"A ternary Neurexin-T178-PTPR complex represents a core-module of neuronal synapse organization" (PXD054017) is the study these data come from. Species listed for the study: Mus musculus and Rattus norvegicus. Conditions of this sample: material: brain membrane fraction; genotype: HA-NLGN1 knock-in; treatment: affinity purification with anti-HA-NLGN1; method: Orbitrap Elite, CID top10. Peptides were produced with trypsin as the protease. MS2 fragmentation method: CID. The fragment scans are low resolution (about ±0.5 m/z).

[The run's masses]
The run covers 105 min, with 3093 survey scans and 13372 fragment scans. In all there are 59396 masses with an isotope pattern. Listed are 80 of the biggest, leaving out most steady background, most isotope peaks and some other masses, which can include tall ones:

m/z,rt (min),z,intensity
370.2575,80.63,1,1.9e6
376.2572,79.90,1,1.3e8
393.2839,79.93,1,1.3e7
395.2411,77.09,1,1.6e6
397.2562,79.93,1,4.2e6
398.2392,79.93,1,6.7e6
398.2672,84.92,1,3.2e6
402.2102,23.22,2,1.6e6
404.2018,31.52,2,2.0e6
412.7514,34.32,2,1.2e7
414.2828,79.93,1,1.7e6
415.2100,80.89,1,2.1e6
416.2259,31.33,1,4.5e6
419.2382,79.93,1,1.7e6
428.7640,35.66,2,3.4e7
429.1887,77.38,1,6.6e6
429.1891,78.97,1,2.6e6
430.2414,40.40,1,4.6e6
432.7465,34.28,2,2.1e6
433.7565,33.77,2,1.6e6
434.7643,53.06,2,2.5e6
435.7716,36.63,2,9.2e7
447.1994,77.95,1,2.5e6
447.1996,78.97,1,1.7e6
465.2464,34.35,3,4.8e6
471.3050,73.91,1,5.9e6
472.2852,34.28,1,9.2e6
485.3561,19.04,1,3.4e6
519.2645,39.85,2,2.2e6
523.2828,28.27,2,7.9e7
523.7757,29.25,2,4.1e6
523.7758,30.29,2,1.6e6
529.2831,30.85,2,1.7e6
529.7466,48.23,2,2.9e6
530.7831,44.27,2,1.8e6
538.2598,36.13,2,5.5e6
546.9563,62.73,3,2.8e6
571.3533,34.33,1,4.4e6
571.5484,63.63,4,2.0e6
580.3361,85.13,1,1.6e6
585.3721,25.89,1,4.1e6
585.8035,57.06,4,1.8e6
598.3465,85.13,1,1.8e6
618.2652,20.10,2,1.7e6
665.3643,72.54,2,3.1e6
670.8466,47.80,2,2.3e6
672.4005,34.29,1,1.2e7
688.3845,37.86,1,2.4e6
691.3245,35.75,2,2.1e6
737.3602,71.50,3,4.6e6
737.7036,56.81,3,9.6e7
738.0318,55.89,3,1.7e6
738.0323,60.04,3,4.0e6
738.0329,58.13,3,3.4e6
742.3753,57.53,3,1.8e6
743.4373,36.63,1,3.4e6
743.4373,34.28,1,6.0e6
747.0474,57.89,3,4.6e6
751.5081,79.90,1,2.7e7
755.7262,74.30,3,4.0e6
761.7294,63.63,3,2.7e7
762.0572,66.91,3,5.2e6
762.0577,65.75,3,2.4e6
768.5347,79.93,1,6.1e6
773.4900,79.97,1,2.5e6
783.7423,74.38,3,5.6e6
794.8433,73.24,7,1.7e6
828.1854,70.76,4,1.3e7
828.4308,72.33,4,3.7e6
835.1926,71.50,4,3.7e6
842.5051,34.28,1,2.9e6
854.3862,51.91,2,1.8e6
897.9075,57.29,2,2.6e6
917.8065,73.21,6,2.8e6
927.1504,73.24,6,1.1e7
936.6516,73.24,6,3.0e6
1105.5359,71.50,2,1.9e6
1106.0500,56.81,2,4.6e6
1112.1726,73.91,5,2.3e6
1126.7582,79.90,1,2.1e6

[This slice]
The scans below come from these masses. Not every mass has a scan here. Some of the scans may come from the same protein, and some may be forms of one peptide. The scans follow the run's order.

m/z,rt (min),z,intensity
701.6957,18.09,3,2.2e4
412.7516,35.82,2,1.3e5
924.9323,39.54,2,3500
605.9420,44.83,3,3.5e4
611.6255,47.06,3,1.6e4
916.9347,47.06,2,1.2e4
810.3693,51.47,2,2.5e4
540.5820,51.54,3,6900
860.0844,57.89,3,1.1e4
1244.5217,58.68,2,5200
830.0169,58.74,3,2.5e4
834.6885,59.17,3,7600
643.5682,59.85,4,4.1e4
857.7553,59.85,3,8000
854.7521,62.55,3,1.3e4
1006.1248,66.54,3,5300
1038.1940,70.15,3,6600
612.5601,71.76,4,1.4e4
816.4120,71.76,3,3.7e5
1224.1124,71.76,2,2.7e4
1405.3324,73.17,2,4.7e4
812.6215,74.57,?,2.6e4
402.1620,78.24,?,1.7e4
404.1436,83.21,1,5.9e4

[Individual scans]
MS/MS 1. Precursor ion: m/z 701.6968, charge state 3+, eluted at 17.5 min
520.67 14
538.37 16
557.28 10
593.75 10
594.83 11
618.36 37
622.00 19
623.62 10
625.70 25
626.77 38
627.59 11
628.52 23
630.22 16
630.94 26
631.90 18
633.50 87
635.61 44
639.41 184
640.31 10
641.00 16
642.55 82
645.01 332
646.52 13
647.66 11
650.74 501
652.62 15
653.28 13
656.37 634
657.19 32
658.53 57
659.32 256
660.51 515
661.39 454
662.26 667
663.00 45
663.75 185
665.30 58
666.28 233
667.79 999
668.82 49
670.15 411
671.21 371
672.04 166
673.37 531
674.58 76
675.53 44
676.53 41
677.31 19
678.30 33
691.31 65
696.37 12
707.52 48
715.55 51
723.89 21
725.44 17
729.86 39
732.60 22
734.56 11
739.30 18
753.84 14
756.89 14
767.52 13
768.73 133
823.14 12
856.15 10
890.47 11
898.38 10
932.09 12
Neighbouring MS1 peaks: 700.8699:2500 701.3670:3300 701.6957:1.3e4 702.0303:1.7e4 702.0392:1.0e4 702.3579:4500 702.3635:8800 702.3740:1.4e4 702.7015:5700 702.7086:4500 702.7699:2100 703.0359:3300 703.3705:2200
Peaks accounted for: -
Candidates: no reliable match

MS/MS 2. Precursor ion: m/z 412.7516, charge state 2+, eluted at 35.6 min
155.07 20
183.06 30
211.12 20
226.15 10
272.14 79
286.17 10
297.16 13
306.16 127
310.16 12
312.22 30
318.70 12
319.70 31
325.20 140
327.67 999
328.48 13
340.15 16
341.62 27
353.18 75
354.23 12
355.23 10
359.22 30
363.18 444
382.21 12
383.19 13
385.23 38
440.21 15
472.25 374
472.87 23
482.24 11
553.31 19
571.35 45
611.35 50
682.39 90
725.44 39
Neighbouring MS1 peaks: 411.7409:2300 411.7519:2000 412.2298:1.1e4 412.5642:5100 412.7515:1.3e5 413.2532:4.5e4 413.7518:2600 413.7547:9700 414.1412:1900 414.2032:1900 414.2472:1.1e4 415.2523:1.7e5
Peaks accounted for:
325.20  b4-H2O
385.23  y3
440.21  b5
Candidates:
1. TAVAPLPR (0.85)
2. TVAPALPR (0.05)
More than one peptide fits the precursor and some of the fragments.

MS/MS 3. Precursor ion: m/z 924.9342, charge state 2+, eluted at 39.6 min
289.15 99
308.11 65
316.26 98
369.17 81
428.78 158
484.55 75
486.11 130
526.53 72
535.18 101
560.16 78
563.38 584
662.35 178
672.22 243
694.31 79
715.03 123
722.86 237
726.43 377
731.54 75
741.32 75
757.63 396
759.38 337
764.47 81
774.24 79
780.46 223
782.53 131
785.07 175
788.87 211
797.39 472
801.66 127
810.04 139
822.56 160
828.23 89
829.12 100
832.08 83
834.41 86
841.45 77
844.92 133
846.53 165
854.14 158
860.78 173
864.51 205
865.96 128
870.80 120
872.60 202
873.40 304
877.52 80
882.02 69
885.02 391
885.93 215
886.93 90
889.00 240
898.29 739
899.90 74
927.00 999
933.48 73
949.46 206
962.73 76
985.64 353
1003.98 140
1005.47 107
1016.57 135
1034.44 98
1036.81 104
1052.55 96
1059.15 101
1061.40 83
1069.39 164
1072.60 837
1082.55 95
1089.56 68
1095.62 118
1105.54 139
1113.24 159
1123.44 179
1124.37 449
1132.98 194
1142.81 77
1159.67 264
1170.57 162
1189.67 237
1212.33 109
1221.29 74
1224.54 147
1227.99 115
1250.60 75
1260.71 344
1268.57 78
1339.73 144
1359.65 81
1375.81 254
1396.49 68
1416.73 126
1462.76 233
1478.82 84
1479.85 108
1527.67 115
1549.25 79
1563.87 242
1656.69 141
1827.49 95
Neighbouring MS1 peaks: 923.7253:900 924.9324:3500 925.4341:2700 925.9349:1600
Peaks accounted for:
484.55  y8-H2O^2
563.38  y4
662.35  a7
726.43  y5
759.38  b8-H2O
780.46  y6-NH3
782.53  y14^2
797.39  y6
846.53  b9-H2O
864.51  b9
933.48  b10-H2O
985.64  y8
1052.55  b11
1072.60  y9
1095.62  a12
1105.54  b12-H2O
1159.67  y10
1260.71  y11
1268.57  b13-H2O
1375.81  y12
1462.76  y13
1563.87  y14
Candidates:
1. ATLTSDTSSSTAYM[+15.9949]QLR (0.99)

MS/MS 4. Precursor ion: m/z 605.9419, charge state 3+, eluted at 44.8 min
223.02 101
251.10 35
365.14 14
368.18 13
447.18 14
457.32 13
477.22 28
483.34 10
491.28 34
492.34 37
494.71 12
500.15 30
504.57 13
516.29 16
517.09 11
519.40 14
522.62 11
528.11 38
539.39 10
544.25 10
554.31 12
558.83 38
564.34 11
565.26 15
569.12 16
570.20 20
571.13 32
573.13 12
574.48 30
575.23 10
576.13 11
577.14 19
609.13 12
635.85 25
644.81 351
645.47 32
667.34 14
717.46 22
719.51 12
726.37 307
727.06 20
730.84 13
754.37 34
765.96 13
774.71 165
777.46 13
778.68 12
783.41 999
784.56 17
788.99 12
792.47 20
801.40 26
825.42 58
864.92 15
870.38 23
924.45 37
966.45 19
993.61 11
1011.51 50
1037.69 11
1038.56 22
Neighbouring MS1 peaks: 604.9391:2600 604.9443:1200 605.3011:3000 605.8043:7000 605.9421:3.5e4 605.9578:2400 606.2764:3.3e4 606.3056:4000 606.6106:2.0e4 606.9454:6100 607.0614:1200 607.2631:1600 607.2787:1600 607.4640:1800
Peaks accounted for:
223.02  a2
251.10  b2
477.22  y8^2
528.11  b4
558.83  y9^2
635.85  y11-H2O^2
644.81  y11^2
717.46  y12-H2O^2
726.37  y12^2
774.71  y13-H2O^2 or y13-NH3^2
783.41  y13^2
Candidates:
1. SYNYATYYADSVKDR (0.99)

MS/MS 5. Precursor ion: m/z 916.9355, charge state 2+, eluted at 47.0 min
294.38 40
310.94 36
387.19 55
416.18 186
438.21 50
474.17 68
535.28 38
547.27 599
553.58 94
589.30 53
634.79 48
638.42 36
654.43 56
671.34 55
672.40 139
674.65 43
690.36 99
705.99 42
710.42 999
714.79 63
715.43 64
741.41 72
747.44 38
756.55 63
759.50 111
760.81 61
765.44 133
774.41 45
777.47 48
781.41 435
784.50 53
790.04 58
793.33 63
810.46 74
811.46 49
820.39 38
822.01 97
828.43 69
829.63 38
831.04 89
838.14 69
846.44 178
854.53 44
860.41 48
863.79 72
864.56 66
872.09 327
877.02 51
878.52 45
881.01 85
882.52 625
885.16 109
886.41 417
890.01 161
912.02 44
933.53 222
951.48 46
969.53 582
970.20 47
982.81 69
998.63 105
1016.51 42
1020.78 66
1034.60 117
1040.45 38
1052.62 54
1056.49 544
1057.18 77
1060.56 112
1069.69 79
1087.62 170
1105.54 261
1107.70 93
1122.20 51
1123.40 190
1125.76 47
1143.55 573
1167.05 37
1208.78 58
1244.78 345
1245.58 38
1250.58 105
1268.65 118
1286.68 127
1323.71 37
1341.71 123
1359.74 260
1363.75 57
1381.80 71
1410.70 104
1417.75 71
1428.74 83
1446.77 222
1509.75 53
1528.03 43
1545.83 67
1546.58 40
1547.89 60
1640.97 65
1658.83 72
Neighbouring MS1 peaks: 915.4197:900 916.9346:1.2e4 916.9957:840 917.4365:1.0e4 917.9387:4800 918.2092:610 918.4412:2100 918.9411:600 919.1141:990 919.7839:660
Relative to scan 3, the neutral mass is about 16.00 Da lighter. The peaks in common include scan 3's b11. Shifted by that mass: that scan's y4 to 547.27, y5 to 710.42, y6 to 781.41, y8 to 969.53, y9 to 1056.49.
Peaks accounted for:
387.19  b4
416.18  y3
474.17  b5
547.27  y4
589.30  b6
672.40  b7-H2O
690.36  b7
710.42  y5
759.50  b8-H2O
765.44  y14-H2O^2
774.41  y14^2
777.47  b8
781.41  y6
822.01  y15-H2O^2
831.04  y15^2
846.44  b9-H2O
882.52  y7
933.53  b10-H2O
969.53  y8
1034.60  b11-H2O
1052.62  b11
1056.49  y9
1105.54  b12-H2O
1123.40  b12
1143.55  y10
1244.78  y11
1268.65  b13-H2O
1286.68  b13
1341.71  y12-H2O
1359.74  y12
1417.75  b14
1428.74  y13-H2O
1446.77  y13
1545.83  b15
1547.89  y14
1658.83  b16
Candidates:
1. ATLTSDTSSSTAYMQLR (0.99)

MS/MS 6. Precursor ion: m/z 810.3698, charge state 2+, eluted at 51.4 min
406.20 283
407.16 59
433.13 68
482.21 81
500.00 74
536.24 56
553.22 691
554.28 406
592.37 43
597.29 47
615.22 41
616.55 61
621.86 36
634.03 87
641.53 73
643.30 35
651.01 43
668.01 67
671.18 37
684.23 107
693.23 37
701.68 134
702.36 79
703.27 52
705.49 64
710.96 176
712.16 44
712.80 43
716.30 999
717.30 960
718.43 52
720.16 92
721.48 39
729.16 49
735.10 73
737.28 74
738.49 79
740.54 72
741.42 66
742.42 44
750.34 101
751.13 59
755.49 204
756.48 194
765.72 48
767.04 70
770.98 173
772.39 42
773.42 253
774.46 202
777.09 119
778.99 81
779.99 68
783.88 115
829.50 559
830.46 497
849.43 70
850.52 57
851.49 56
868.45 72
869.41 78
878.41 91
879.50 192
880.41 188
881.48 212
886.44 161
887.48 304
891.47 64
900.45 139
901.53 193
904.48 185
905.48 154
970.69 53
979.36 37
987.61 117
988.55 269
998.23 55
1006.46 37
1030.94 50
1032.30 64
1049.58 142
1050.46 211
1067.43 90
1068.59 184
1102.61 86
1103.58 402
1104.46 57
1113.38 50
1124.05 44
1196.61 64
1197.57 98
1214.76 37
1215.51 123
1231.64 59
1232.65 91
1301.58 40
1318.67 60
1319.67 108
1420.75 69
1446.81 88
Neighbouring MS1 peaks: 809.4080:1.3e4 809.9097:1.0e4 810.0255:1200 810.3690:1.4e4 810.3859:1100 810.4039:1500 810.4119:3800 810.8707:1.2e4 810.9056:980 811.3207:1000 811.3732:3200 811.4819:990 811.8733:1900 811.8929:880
Peaks accounted for:
406.20  y3
407.16  y3+i
536.24  y4-NH3
553.22  y4
615.22  b6-H2O
702.36  b7-H2O
716.30  y5
773.42  b8-H2O
829.50  y6
886.44  b9-H2O
887.48  b9-NH3
900.45  y7
904.48  b9
987.61  y8
1049.58  b10-H2O
1050.46  b10-NH3
1067.43  b10
1102.61  y9
1196.61  b11-H2O
1197.57  b11-NH3
1231.64  y10
1301.58  y11-NH3
1318.67  y11
Candidates:
1. SLTSEN[+0.9840]SAIYFC[+57.0215]AR (0.85)

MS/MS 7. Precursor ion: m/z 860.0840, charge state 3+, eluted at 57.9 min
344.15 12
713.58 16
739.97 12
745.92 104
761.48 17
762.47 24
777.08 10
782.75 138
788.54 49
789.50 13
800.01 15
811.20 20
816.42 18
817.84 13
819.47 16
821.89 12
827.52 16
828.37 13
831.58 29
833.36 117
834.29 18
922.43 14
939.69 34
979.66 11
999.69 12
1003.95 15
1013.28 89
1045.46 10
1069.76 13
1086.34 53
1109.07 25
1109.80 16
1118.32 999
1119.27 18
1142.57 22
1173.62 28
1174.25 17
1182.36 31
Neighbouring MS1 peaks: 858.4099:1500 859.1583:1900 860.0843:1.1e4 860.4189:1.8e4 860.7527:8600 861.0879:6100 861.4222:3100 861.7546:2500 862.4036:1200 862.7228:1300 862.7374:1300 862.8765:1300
Peaks accounted for:
782.75  y20-H2O^3 or y20-NH3^3
831.58  y14^2
939.69  y16^2
1013.28  y17^2
1109.07  y19-H2O^2
1118.32  y19^2
1182.36  y20^2
Candidates:
1. NTQPIM[+15.9949]DTDGSYFIYSKLNVQK (0.90)

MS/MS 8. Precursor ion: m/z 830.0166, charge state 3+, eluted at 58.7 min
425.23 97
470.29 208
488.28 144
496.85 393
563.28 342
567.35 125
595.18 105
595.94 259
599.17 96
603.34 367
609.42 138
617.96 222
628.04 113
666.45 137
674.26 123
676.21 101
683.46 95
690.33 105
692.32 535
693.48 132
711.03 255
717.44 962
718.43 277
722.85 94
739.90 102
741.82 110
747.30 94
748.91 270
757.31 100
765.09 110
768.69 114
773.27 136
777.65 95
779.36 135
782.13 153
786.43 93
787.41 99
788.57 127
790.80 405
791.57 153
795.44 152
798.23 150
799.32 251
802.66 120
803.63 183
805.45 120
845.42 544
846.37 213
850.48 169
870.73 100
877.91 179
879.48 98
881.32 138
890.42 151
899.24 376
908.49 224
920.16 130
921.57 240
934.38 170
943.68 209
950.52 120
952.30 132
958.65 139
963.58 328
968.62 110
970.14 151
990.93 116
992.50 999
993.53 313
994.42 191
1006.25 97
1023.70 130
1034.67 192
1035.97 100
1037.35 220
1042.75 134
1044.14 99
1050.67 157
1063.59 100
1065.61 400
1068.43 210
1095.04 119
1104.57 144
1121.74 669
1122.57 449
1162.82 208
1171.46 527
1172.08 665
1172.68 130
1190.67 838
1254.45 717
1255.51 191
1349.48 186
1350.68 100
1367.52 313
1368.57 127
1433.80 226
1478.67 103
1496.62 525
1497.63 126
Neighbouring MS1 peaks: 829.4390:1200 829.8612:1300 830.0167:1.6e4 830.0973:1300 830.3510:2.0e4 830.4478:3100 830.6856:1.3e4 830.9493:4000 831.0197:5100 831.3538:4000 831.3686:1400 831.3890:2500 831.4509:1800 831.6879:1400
Peaks accounted for:
488.28  y4
496.85  y8^2
563.28  b6 or b11^2
603.34  y5
617.96  y10^2
628.04  b12^2
674.26  b7-H2O
692.32  b7
693.48  b7+i
711.03  y12^2
717.44  y6
718.43  y6+i
748.91  b14^2
779.36  a8
790.80  y13^2
845.42  y7
846.37  y7+i
899.24  y15^2
943.68  b17^2
963.58  y16^2
992.50  y8
993.53  y8+i
1065.61  b19^2
1068.43  b10
1104.57  y9-NH3
1121.74  y9 or b20^2
1171.46  b21^2
1254.45  b12
1255.51  b12+i
1367.52  b13
1368.57  b13+i
1496.62  b14
1497.63  b14+i
Candidates:
1. GGGEDFEDTC[+57.0215]GELEFQNDEIVK (0.99)

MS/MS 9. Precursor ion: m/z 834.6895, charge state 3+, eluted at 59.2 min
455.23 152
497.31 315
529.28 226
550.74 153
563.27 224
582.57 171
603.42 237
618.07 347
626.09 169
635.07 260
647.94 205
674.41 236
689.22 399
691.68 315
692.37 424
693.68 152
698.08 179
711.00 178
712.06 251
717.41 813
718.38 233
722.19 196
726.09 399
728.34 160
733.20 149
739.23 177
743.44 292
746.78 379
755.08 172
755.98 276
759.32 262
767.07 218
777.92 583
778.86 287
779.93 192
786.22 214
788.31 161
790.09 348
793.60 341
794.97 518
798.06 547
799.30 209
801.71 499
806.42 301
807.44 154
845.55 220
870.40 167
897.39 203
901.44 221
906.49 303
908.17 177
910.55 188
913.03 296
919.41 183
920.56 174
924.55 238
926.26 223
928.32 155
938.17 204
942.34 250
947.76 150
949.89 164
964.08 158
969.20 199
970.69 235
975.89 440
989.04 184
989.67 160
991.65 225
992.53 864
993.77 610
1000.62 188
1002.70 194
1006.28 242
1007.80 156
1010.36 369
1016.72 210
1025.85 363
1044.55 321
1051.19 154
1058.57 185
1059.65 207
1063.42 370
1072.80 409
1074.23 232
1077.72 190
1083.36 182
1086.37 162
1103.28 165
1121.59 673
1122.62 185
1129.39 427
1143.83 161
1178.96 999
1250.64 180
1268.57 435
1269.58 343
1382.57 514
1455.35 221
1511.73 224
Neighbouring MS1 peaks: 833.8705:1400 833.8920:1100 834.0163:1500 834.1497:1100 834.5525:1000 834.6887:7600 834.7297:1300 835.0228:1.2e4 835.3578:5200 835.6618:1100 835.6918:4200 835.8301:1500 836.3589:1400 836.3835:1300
Compared with scan 8, this peptide measures about 14.02 Da heavier. The peaks in common include scan 8's b7, y5, y6, y7, y8 and y10^2. Moved by the same mass, divided by the ion's charge: scan 8's b12 to 1268.57, b14^2 to 755.98, b19^2 to 1072.80, b21^2 to 1178.96, y13^2 to 798.06.
Peaks accounted for:
563.27  b6
603.42  y5
618.07  y10^2
689.22  y11^2
691.68  b13^2
692.37  b7
717.41  y6
718.38  y6+i
746.78  b14-H2O^2
755.98  b14^2
798.06  y13^2
845.55  y7
970.69  y16^2
992.53  y8
1063.42  b19-H2O^2
1072.80  b19^2
1121.59  y9
1122.62  y9+i
1129.39  b20^2
1178.96  b21^2
1268.57  b12
1269.58  b12+i
Candidates:
1. GGGEDFEDTC[+57.0215]GE[+14.0157]LEFQNDEIVK (0.80)

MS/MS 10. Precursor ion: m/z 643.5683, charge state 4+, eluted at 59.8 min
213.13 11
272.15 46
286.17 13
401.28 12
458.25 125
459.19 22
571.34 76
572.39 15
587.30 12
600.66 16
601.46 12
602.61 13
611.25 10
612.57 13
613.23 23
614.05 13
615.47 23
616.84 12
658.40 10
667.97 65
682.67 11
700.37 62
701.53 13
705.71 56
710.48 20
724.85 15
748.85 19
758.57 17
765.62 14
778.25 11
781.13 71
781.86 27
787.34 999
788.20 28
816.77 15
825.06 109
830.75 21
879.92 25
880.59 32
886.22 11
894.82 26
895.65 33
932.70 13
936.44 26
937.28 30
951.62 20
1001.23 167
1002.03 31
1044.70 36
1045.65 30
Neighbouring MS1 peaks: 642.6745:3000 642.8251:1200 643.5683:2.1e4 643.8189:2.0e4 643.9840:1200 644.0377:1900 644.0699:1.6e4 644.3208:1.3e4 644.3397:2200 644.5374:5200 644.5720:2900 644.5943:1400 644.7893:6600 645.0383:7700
Peaks accounted for:
272.15  y2
458.25  y4
459.19  y4+i
571.34  y5
700.37  y6
701.53  y6+i
787.34  y19^3
825.06  y20^3
879.92  b14^2
1001.23  b16^2
Candidates:
1. VIDDEEYEKNKTFFIEIGEPR (0.99)

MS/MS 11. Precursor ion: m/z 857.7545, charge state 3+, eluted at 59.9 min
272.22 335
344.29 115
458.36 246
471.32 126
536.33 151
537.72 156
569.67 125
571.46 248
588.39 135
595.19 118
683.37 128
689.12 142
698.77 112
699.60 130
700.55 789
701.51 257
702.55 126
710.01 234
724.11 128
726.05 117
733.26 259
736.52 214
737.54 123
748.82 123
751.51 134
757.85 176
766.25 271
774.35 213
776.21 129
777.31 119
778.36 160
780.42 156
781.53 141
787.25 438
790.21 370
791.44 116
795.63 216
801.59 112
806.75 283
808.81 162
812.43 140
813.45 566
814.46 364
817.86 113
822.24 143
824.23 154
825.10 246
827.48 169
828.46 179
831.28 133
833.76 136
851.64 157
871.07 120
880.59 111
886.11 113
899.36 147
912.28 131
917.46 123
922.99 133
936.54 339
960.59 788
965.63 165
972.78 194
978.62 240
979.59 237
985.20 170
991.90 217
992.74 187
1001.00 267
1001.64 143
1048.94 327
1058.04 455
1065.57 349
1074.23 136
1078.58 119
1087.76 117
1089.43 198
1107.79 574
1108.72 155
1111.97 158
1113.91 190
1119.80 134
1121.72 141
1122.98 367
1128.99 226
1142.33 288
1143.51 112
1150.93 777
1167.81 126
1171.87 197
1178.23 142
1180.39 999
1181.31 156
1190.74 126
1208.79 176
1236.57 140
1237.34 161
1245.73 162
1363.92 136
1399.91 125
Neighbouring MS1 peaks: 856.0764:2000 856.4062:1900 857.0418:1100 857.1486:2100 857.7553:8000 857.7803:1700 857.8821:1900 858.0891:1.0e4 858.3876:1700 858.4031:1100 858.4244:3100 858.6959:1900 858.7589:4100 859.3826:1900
The same neutral mass as scan 10, at another charge and at about the same time. Recurring here: that scan's y2, y4, y5, y6 and y19^3.
Peaks accounted for:
272.22  y2
458.36  y4
571.46  y5
683.37  b6-H2O or y6-NH3
700.55  y6
726.05  y12^2
733.26  b12^2
787.25  y19^3
790.21  y13^2
806.75  b13^2
813.45  y7
814.46  y7+i
960.59  y8
1001.00  b16^2 or y16^2
1107.79  y9
1108.72  y9+i
1121.72  b9
1122.98  y18^2
1150.93  b19^2
1180.39  y19^2
1208.79  y10
Candidates:
1. VIDDEEYEKNKTFFIEIGEPR (0.99)

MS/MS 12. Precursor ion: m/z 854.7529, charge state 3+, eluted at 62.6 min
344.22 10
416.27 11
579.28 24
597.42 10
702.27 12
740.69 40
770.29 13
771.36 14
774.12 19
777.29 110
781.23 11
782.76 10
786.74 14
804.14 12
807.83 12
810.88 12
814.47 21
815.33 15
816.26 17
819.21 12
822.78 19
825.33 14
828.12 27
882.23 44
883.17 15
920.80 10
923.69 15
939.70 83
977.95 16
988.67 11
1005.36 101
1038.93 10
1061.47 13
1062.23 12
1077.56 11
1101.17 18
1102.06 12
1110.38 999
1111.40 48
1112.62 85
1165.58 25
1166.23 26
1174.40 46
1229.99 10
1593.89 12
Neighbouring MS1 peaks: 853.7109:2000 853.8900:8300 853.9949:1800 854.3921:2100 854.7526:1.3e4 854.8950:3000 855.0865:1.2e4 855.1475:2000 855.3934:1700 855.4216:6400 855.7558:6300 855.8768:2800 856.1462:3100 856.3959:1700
Compared with scan 7, the neutral mass is about 15.99 Da lighter. Recurring here: scan 7's y16^2. Shifted by that mass, divided by the ion's charge: that scan's y17^2 to 1005.36, y19^2 to 1110.38, y20^2 to 1174.40.
Peaks accounted for:
740.69  y19^3
777.29  y20-H2O^3
882.23  y15^2
939.70  y16^2
1005.36  y17^2
1110.38  y19^2
1174.40  y20^2
Candidates:
1. NTQPIMDTDGSYFIYSKLNVQK (0.90)

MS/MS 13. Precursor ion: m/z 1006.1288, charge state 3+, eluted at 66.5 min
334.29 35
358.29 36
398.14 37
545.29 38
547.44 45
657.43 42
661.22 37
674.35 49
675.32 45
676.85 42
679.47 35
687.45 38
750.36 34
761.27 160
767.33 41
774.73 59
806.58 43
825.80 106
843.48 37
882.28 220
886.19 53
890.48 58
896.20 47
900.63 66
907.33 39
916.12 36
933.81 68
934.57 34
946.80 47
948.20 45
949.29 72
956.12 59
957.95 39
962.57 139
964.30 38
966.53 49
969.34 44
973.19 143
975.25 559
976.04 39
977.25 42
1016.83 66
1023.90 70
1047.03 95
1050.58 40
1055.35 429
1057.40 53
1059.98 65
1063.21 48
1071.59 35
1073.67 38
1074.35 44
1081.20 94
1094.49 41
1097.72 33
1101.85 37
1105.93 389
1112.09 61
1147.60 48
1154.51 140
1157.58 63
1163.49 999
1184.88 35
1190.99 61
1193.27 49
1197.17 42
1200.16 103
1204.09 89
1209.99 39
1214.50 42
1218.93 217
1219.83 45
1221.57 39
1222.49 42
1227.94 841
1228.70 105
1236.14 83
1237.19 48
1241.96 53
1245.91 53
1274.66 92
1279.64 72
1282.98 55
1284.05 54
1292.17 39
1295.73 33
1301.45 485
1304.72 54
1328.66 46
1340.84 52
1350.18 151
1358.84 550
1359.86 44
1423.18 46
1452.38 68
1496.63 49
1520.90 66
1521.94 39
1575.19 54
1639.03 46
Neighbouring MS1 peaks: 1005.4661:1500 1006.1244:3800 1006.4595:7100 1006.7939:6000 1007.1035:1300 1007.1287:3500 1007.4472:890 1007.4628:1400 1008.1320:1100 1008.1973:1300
Relative to scan 8, this peptide measures about 528.34 Da heavier. Shared peaks include that scan's b14. Shifted by that mass, divided by the ion's charge: scan 8's y8 to 1520.90 (y13 here), y8^2 to 761.27 (y13^2 here), y10^2 to 882.28 (y15^2 here), y12^2 to 975.25 (y17^2 here), y13^2 to 1055.35 (y18^2 here).
Peaks accounted for:
398.14  b5-H2O
547.44  y5
657.43  y6-H2O
761.27  y13^2
825.80  y14^2
882.28  y15^2
975.25  y17^2
1055.35  y18^2
1105.93  y19^2
1154.51  y20-NH3^2 or y20-H2O^2
1163.49  y20^2
1218.93  y21-H2O^2 or y21-NH3^2
1227.94  y21^2
1301.45  y22^2
1358.84  y23^2
1423.18  y24^2
1496.63  b14
1520.90  y13
1521.94  y13+i
Candidates:
1. GGGEDFEDTC[+57.0215]GELEFQNDEIVKTISVK (0.99)

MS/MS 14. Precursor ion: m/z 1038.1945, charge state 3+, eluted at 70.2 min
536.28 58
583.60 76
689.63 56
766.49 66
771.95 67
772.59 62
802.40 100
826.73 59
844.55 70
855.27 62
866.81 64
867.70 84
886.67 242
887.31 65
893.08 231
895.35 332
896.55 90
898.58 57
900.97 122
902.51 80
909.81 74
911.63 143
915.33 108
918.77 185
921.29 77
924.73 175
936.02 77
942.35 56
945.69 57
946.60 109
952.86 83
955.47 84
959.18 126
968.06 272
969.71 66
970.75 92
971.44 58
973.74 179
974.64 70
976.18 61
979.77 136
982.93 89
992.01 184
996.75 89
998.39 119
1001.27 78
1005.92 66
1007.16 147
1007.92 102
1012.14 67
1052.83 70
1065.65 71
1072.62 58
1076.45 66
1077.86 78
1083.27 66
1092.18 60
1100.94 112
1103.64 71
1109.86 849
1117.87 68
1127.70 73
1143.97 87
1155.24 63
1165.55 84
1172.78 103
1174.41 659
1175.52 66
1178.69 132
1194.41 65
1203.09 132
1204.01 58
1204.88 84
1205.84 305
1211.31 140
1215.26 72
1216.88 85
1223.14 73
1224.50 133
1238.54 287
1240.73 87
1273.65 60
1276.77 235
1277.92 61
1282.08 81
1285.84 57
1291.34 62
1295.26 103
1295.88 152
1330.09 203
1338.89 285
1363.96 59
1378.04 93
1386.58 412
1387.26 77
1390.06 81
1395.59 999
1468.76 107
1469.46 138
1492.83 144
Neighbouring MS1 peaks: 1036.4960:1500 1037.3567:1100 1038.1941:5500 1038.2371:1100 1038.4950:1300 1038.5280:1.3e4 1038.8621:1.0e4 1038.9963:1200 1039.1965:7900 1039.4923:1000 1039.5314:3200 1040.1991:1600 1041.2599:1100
Peaks accounted for:
766.49  y8
895.35  y9
902.51  b16-H2O^2
911.63  b16^2
959.18  b17-H2O^2
968.06  b17^2
1065.65  y11
1109.86  b20^2
1143.97  y22^2
1174.41  b21^2
1178.69  y12
1205.84  b10
1238.54  b23^2
1276.77  b11
1277.92  b11+i
1295.26  b24^2
1338.89  b25^2
1386.58  b26-H2O^2
1395.59  b26^2
1468.76  b27^2
1492.83  b13 or y15
Candidates:
1. LEQEEVVHLQATDKNSLLGIEGANSIFTG (0.99)

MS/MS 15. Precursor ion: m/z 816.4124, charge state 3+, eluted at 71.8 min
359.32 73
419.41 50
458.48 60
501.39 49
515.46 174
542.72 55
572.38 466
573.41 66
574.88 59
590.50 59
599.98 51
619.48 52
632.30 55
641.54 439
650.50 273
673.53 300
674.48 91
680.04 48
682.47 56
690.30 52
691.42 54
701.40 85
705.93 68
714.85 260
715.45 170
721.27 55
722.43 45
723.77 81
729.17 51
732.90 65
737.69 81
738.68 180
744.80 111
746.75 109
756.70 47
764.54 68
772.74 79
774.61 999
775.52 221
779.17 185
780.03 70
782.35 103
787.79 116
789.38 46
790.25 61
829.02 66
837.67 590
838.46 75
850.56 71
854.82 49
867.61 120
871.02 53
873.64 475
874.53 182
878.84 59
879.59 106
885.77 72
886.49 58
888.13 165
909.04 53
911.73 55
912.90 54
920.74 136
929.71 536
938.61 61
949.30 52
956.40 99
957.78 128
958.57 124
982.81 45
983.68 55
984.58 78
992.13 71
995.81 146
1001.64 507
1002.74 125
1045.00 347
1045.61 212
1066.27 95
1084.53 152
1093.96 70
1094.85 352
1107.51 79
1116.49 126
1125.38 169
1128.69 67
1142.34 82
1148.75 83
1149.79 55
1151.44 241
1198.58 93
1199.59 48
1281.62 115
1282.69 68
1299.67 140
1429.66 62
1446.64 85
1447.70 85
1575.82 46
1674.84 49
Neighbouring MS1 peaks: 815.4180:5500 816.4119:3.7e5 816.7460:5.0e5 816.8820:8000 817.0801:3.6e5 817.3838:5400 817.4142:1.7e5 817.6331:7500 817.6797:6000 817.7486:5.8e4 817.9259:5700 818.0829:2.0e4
Peaks accounted for:
359.32  y3
458.48  y4
501.39  y10^2
515.46  y5
572.38  y6
573.41  y6+i
574.88  y11^2
641.54  b11-H2O^2
650.50  b11^2
673.53  y7
674.48  y7+i
682.47  y13^2
714.85  b12-H2O^2
723.77  b12^2
737.69  y14-H2O^2
746.75  y14^2
774.61  y8
775.52  y8+i
779.17  b13-H2O^2
782.35  y15^2
787.79  b13^2
837.67  b14^2
873.64  y9
874.53  y9+i
888.13  b15^2
929.71  b16-H2O^2
956.40  b8
983.68  y10-H2O
995.81  b18^2
1001.64  y10
1002.74  y10+i
1045.00  b19^2
1084.53  b9
1094.85  b20^2
1125.38  y20^2
1142.34  b21-H2O^2
1148.75  y11
1149.79  y11+i
1151.44  b21^2
1198.58  b10
1199.59  b10+i
1281.62  b11-H2O
1282.69  b11-H2O+i
1299.67  b11
1429.66  b12-NH3
1446.64  b12
1447.70  b12+i
Candidates:
1. VVTFC[+57.0215]DYAQNTFQVTTGGVVLK (0.99)

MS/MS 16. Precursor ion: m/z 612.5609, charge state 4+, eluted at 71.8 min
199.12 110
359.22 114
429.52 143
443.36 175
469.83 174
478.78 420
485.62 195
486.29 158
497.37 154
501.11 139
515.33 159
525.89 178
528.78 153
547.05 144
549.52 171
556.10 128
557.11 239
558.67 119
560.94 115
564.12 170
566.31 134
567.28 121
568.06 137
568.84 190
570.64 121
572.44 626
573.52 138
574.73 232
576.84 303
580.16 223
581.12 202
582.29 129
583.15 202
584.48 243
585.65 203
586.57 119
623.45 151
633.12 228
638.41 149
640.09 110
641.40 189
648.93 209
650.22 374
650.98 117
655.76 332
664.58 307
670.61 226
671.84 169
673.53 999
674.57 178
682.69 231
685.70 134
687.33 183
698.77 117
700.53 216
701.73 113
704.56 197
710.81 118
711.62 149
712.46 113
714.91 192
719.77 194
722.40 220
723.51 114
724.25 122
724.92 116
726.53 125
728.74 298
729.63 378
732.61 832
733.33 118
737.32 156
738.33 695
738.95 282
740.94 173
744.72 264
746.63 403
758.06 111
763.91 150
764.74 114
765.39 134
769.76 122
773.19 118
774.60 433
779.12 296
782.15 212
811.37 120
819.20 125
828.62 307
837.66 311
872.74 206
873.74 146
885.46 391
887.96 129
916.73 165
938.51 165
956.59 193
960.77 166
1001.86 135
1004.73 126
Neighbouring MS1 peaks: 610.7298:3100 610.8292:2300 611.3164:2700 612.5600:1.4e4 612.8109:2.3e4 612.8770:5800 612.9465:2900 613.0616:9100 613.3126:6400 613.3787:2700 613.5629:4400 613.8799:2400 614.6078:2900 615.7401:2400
Same neutral mass as scan 15, in a different charge state and at about the same time. Recurring here: scan 15's y3, y5, y6, y7, y8, y13^2, y14^2 and y15^2.
Peaks accounted for:
199.12  b2
359.22  y3
515.33  y5
572.44  y6
573.52  y6+i
650.22  b11^2
673.53  y7
674.57  y7+i
682.69  y13^2
722.40  b6
723.51  b6+i
746.63  y14^2
774.60  y8
782.15  y15^2
828.62  b14-H2O^2
837.66  b14^2
885.46  b7
887.96  b15^2
938.51  b16^2 or b8-H2O
956.59  b8
Candidates:
1. VVTFC[+57.0215]DYAQNTFQVTTGGVVLK (0.99)

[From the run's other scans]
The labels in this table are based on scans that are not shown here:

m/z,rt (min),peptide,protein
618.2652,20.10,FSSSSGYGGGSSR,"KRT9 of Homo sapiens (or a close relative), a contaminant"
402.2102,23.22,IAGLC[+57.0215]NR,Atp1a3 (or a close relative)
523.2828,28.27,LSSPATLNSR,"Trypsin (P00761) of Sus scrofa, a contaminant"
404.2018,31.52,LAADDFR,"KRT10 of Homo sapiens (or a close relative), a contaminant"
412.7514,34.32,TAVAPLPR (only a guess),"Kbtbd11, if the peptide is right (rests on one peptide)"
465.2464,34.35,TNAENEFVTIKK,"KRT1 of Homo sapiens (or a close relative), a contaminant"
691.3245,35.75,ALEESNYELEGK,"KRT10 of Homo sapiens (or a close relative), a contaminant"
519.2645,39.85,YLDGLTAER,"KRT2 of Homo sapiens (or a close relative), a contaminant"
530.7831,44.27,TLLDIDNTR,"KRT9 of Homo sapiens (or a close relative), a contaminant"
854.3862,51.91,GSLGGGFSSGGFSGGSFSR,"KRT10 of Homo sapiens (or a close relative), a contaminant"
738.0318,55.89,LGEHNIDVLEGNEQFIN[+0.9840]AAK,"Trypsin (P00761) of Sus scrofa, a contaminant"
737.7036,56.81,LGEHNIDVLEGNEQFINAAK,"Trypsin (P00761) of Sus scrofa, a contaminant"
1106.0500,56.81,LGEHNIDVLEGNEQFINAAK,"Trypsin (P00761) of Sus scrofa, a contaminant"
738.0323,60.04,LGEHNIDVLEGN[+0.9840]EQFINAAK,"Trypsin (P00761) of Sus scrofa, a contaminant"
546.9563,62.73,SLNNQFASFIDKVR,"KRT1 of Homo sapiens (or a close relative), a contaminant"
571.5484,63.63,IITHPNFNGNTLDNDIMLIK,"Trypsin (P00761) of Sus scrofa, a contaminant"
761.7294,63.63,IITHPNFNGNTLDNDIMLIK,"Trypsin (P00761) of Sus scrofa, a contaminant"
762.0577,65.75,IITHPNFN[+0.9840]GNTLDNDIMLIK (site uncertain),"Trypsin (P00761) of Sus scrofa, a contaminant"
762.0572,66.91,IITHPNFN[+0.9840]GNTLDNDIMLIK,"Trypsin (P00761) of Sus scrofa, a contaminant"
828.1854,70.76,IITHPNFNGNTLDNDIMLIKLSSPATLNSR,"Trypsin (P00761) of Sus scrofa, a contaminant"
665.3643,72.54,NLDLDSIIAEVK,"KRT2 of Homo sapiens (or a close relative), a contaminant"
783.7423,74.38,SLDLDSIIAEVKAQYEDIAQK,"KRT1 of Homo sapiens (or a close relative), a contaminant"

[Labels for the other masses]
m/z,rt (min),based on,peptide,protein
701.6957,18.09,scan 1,unknown,-
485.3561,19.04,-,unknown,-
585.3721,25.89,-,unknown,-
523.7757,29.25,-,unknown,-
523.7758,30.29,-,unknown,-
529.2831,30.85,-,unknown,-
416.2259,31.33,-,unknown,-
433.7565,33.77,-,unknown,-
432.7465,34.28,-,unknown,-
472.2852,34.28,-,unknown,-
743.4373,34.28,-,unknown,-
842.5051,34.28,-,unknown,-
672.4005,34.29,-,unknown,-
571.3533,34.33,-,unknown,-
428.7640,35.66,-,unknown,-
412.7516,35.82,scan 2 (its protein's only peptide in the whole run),TAVAPLPR,Kbtbd11 (rests on one peptide)
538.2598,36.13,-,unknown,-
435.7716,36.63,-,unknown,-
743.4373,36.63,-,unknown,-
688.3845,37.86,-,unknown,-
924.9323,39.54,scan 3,ATLTSDTSSSTAYM[+15.9949]QLR,a variant or close relative of Igh
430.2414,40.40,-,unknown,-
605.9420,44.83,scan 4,SYNYATYYADSVKDR,Ig-like domain-containing protein (A0A8I6GL74)
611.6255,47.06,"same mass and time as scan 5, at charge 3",ATLTSDTSSSTAYMQLR,a variant or close relative of Igh
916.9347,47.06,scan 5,ATLTSDTSSSTAYMQLR,a variant or close relative of Igh
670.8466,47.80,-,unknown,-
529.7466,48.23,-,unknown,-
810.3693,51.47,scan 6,SLTSEN[+0.9840]SAIYFC[+57.0215]AR,a variant or close relative of Igh
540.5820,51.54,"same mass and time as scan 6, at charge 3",SLTSEN[+0.9840]SAIYFC[+57.0215]AR,a variant or close relative of Igh
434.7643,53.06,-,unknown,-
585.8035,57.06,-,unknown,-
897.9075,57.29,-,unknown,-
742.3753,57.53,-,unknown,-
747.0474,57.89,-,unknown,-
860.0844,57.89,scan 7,NTQPIM[+15.9949]DTDGSYFIYSKLNVQK,a variant or close relative of Igh
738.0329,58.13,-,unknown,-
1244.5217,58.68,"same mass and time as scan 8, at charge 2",GGGEDFEDTC[+57.0215]GELEFQNDEIVK,Slc8a1
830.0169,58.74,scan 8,GGGEDFEDTC[+57.0215]GELEFQNDEIVK,Slc8a1
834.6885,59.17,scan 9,GGGEDFEDTC[+57.0215]GE[+14.0157]LEFQNDEIVK (uncertain),"Slc8a1, if the peptide is right"
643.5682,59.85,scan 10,VIDDEEYEKNKTFFIEIGEPR,Slc8a1
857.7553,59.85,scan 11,VIDDEEYEKNKTFFIEIGEPR,Slc8a1
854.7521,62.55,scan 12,NTQPIMDTDGSYFIYSKLNVQK,a variant or close relative of Igh
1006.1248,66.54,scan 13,GGGEDFEDTC[+57.0215]GELEFQNDEIVKTISVK,Slc8a1
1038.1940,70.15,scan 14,LEQEEVVHLQATDKNSLLGIEGANSIFTG,C1qb
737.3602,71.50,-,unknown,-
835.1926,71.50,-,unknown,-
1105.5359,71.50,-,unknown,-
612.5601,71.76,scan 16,VVTFC[+57.0215]DYAQNTFQVTTGGVVLK,C1qb
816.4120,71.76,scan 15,VVTFC[+57.0215]DYAQNTFQVTTGGVVLK,C1qb
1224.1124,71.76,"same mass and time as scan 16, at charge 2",VVTFC[+57.0215]DYAQNTFQVTTGGVVLK,C1qb
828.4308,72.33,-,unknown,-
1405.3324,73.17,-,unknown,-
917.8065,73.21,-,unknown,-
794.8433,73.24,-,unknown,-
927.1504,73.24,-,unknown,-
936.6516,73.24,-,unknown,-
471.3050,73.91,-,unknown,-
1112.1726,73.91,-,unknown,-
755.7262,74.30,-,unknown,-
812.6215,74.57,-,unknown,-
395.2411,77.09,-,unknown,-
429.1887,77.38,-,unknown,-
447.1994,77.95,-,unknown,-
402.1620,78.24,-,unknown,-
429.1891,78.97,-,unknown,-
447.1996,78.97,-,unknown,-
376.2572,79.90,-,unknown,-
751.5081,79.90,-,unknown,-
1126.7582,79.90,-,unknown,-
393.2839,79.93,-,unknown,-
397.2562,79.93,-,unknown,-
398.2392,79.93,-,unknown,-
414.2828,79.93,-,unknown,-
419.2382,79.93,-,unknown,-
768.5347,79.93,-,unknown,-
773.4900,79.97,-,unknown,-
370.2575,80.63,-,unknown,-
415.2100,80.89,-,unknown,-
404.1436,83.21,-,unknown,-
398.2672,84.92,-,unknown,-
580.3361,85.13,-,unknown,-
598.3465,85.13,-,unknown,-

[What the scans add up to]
- Scans 3, 5 and 6: 2 peptides of Igh protein (Igh, Q6PJA7, Mus musculus) or of its close relatives.
- Scans 8, 10, 11 and 13: 3 peptides of Sodium/calcium exchanger 1 (Slc8a1, Q01728, Rattus norvegicus). These scans cover residues 580-627 of its 971 residues. Scan 9 may belong here too.
- Scans 14, 15 and 16: 2 peptides of Complement C1q subcomponent subunit B (C1qb, P14106, Mus musculus). These scans cover residues 194-244 of its 253 residues.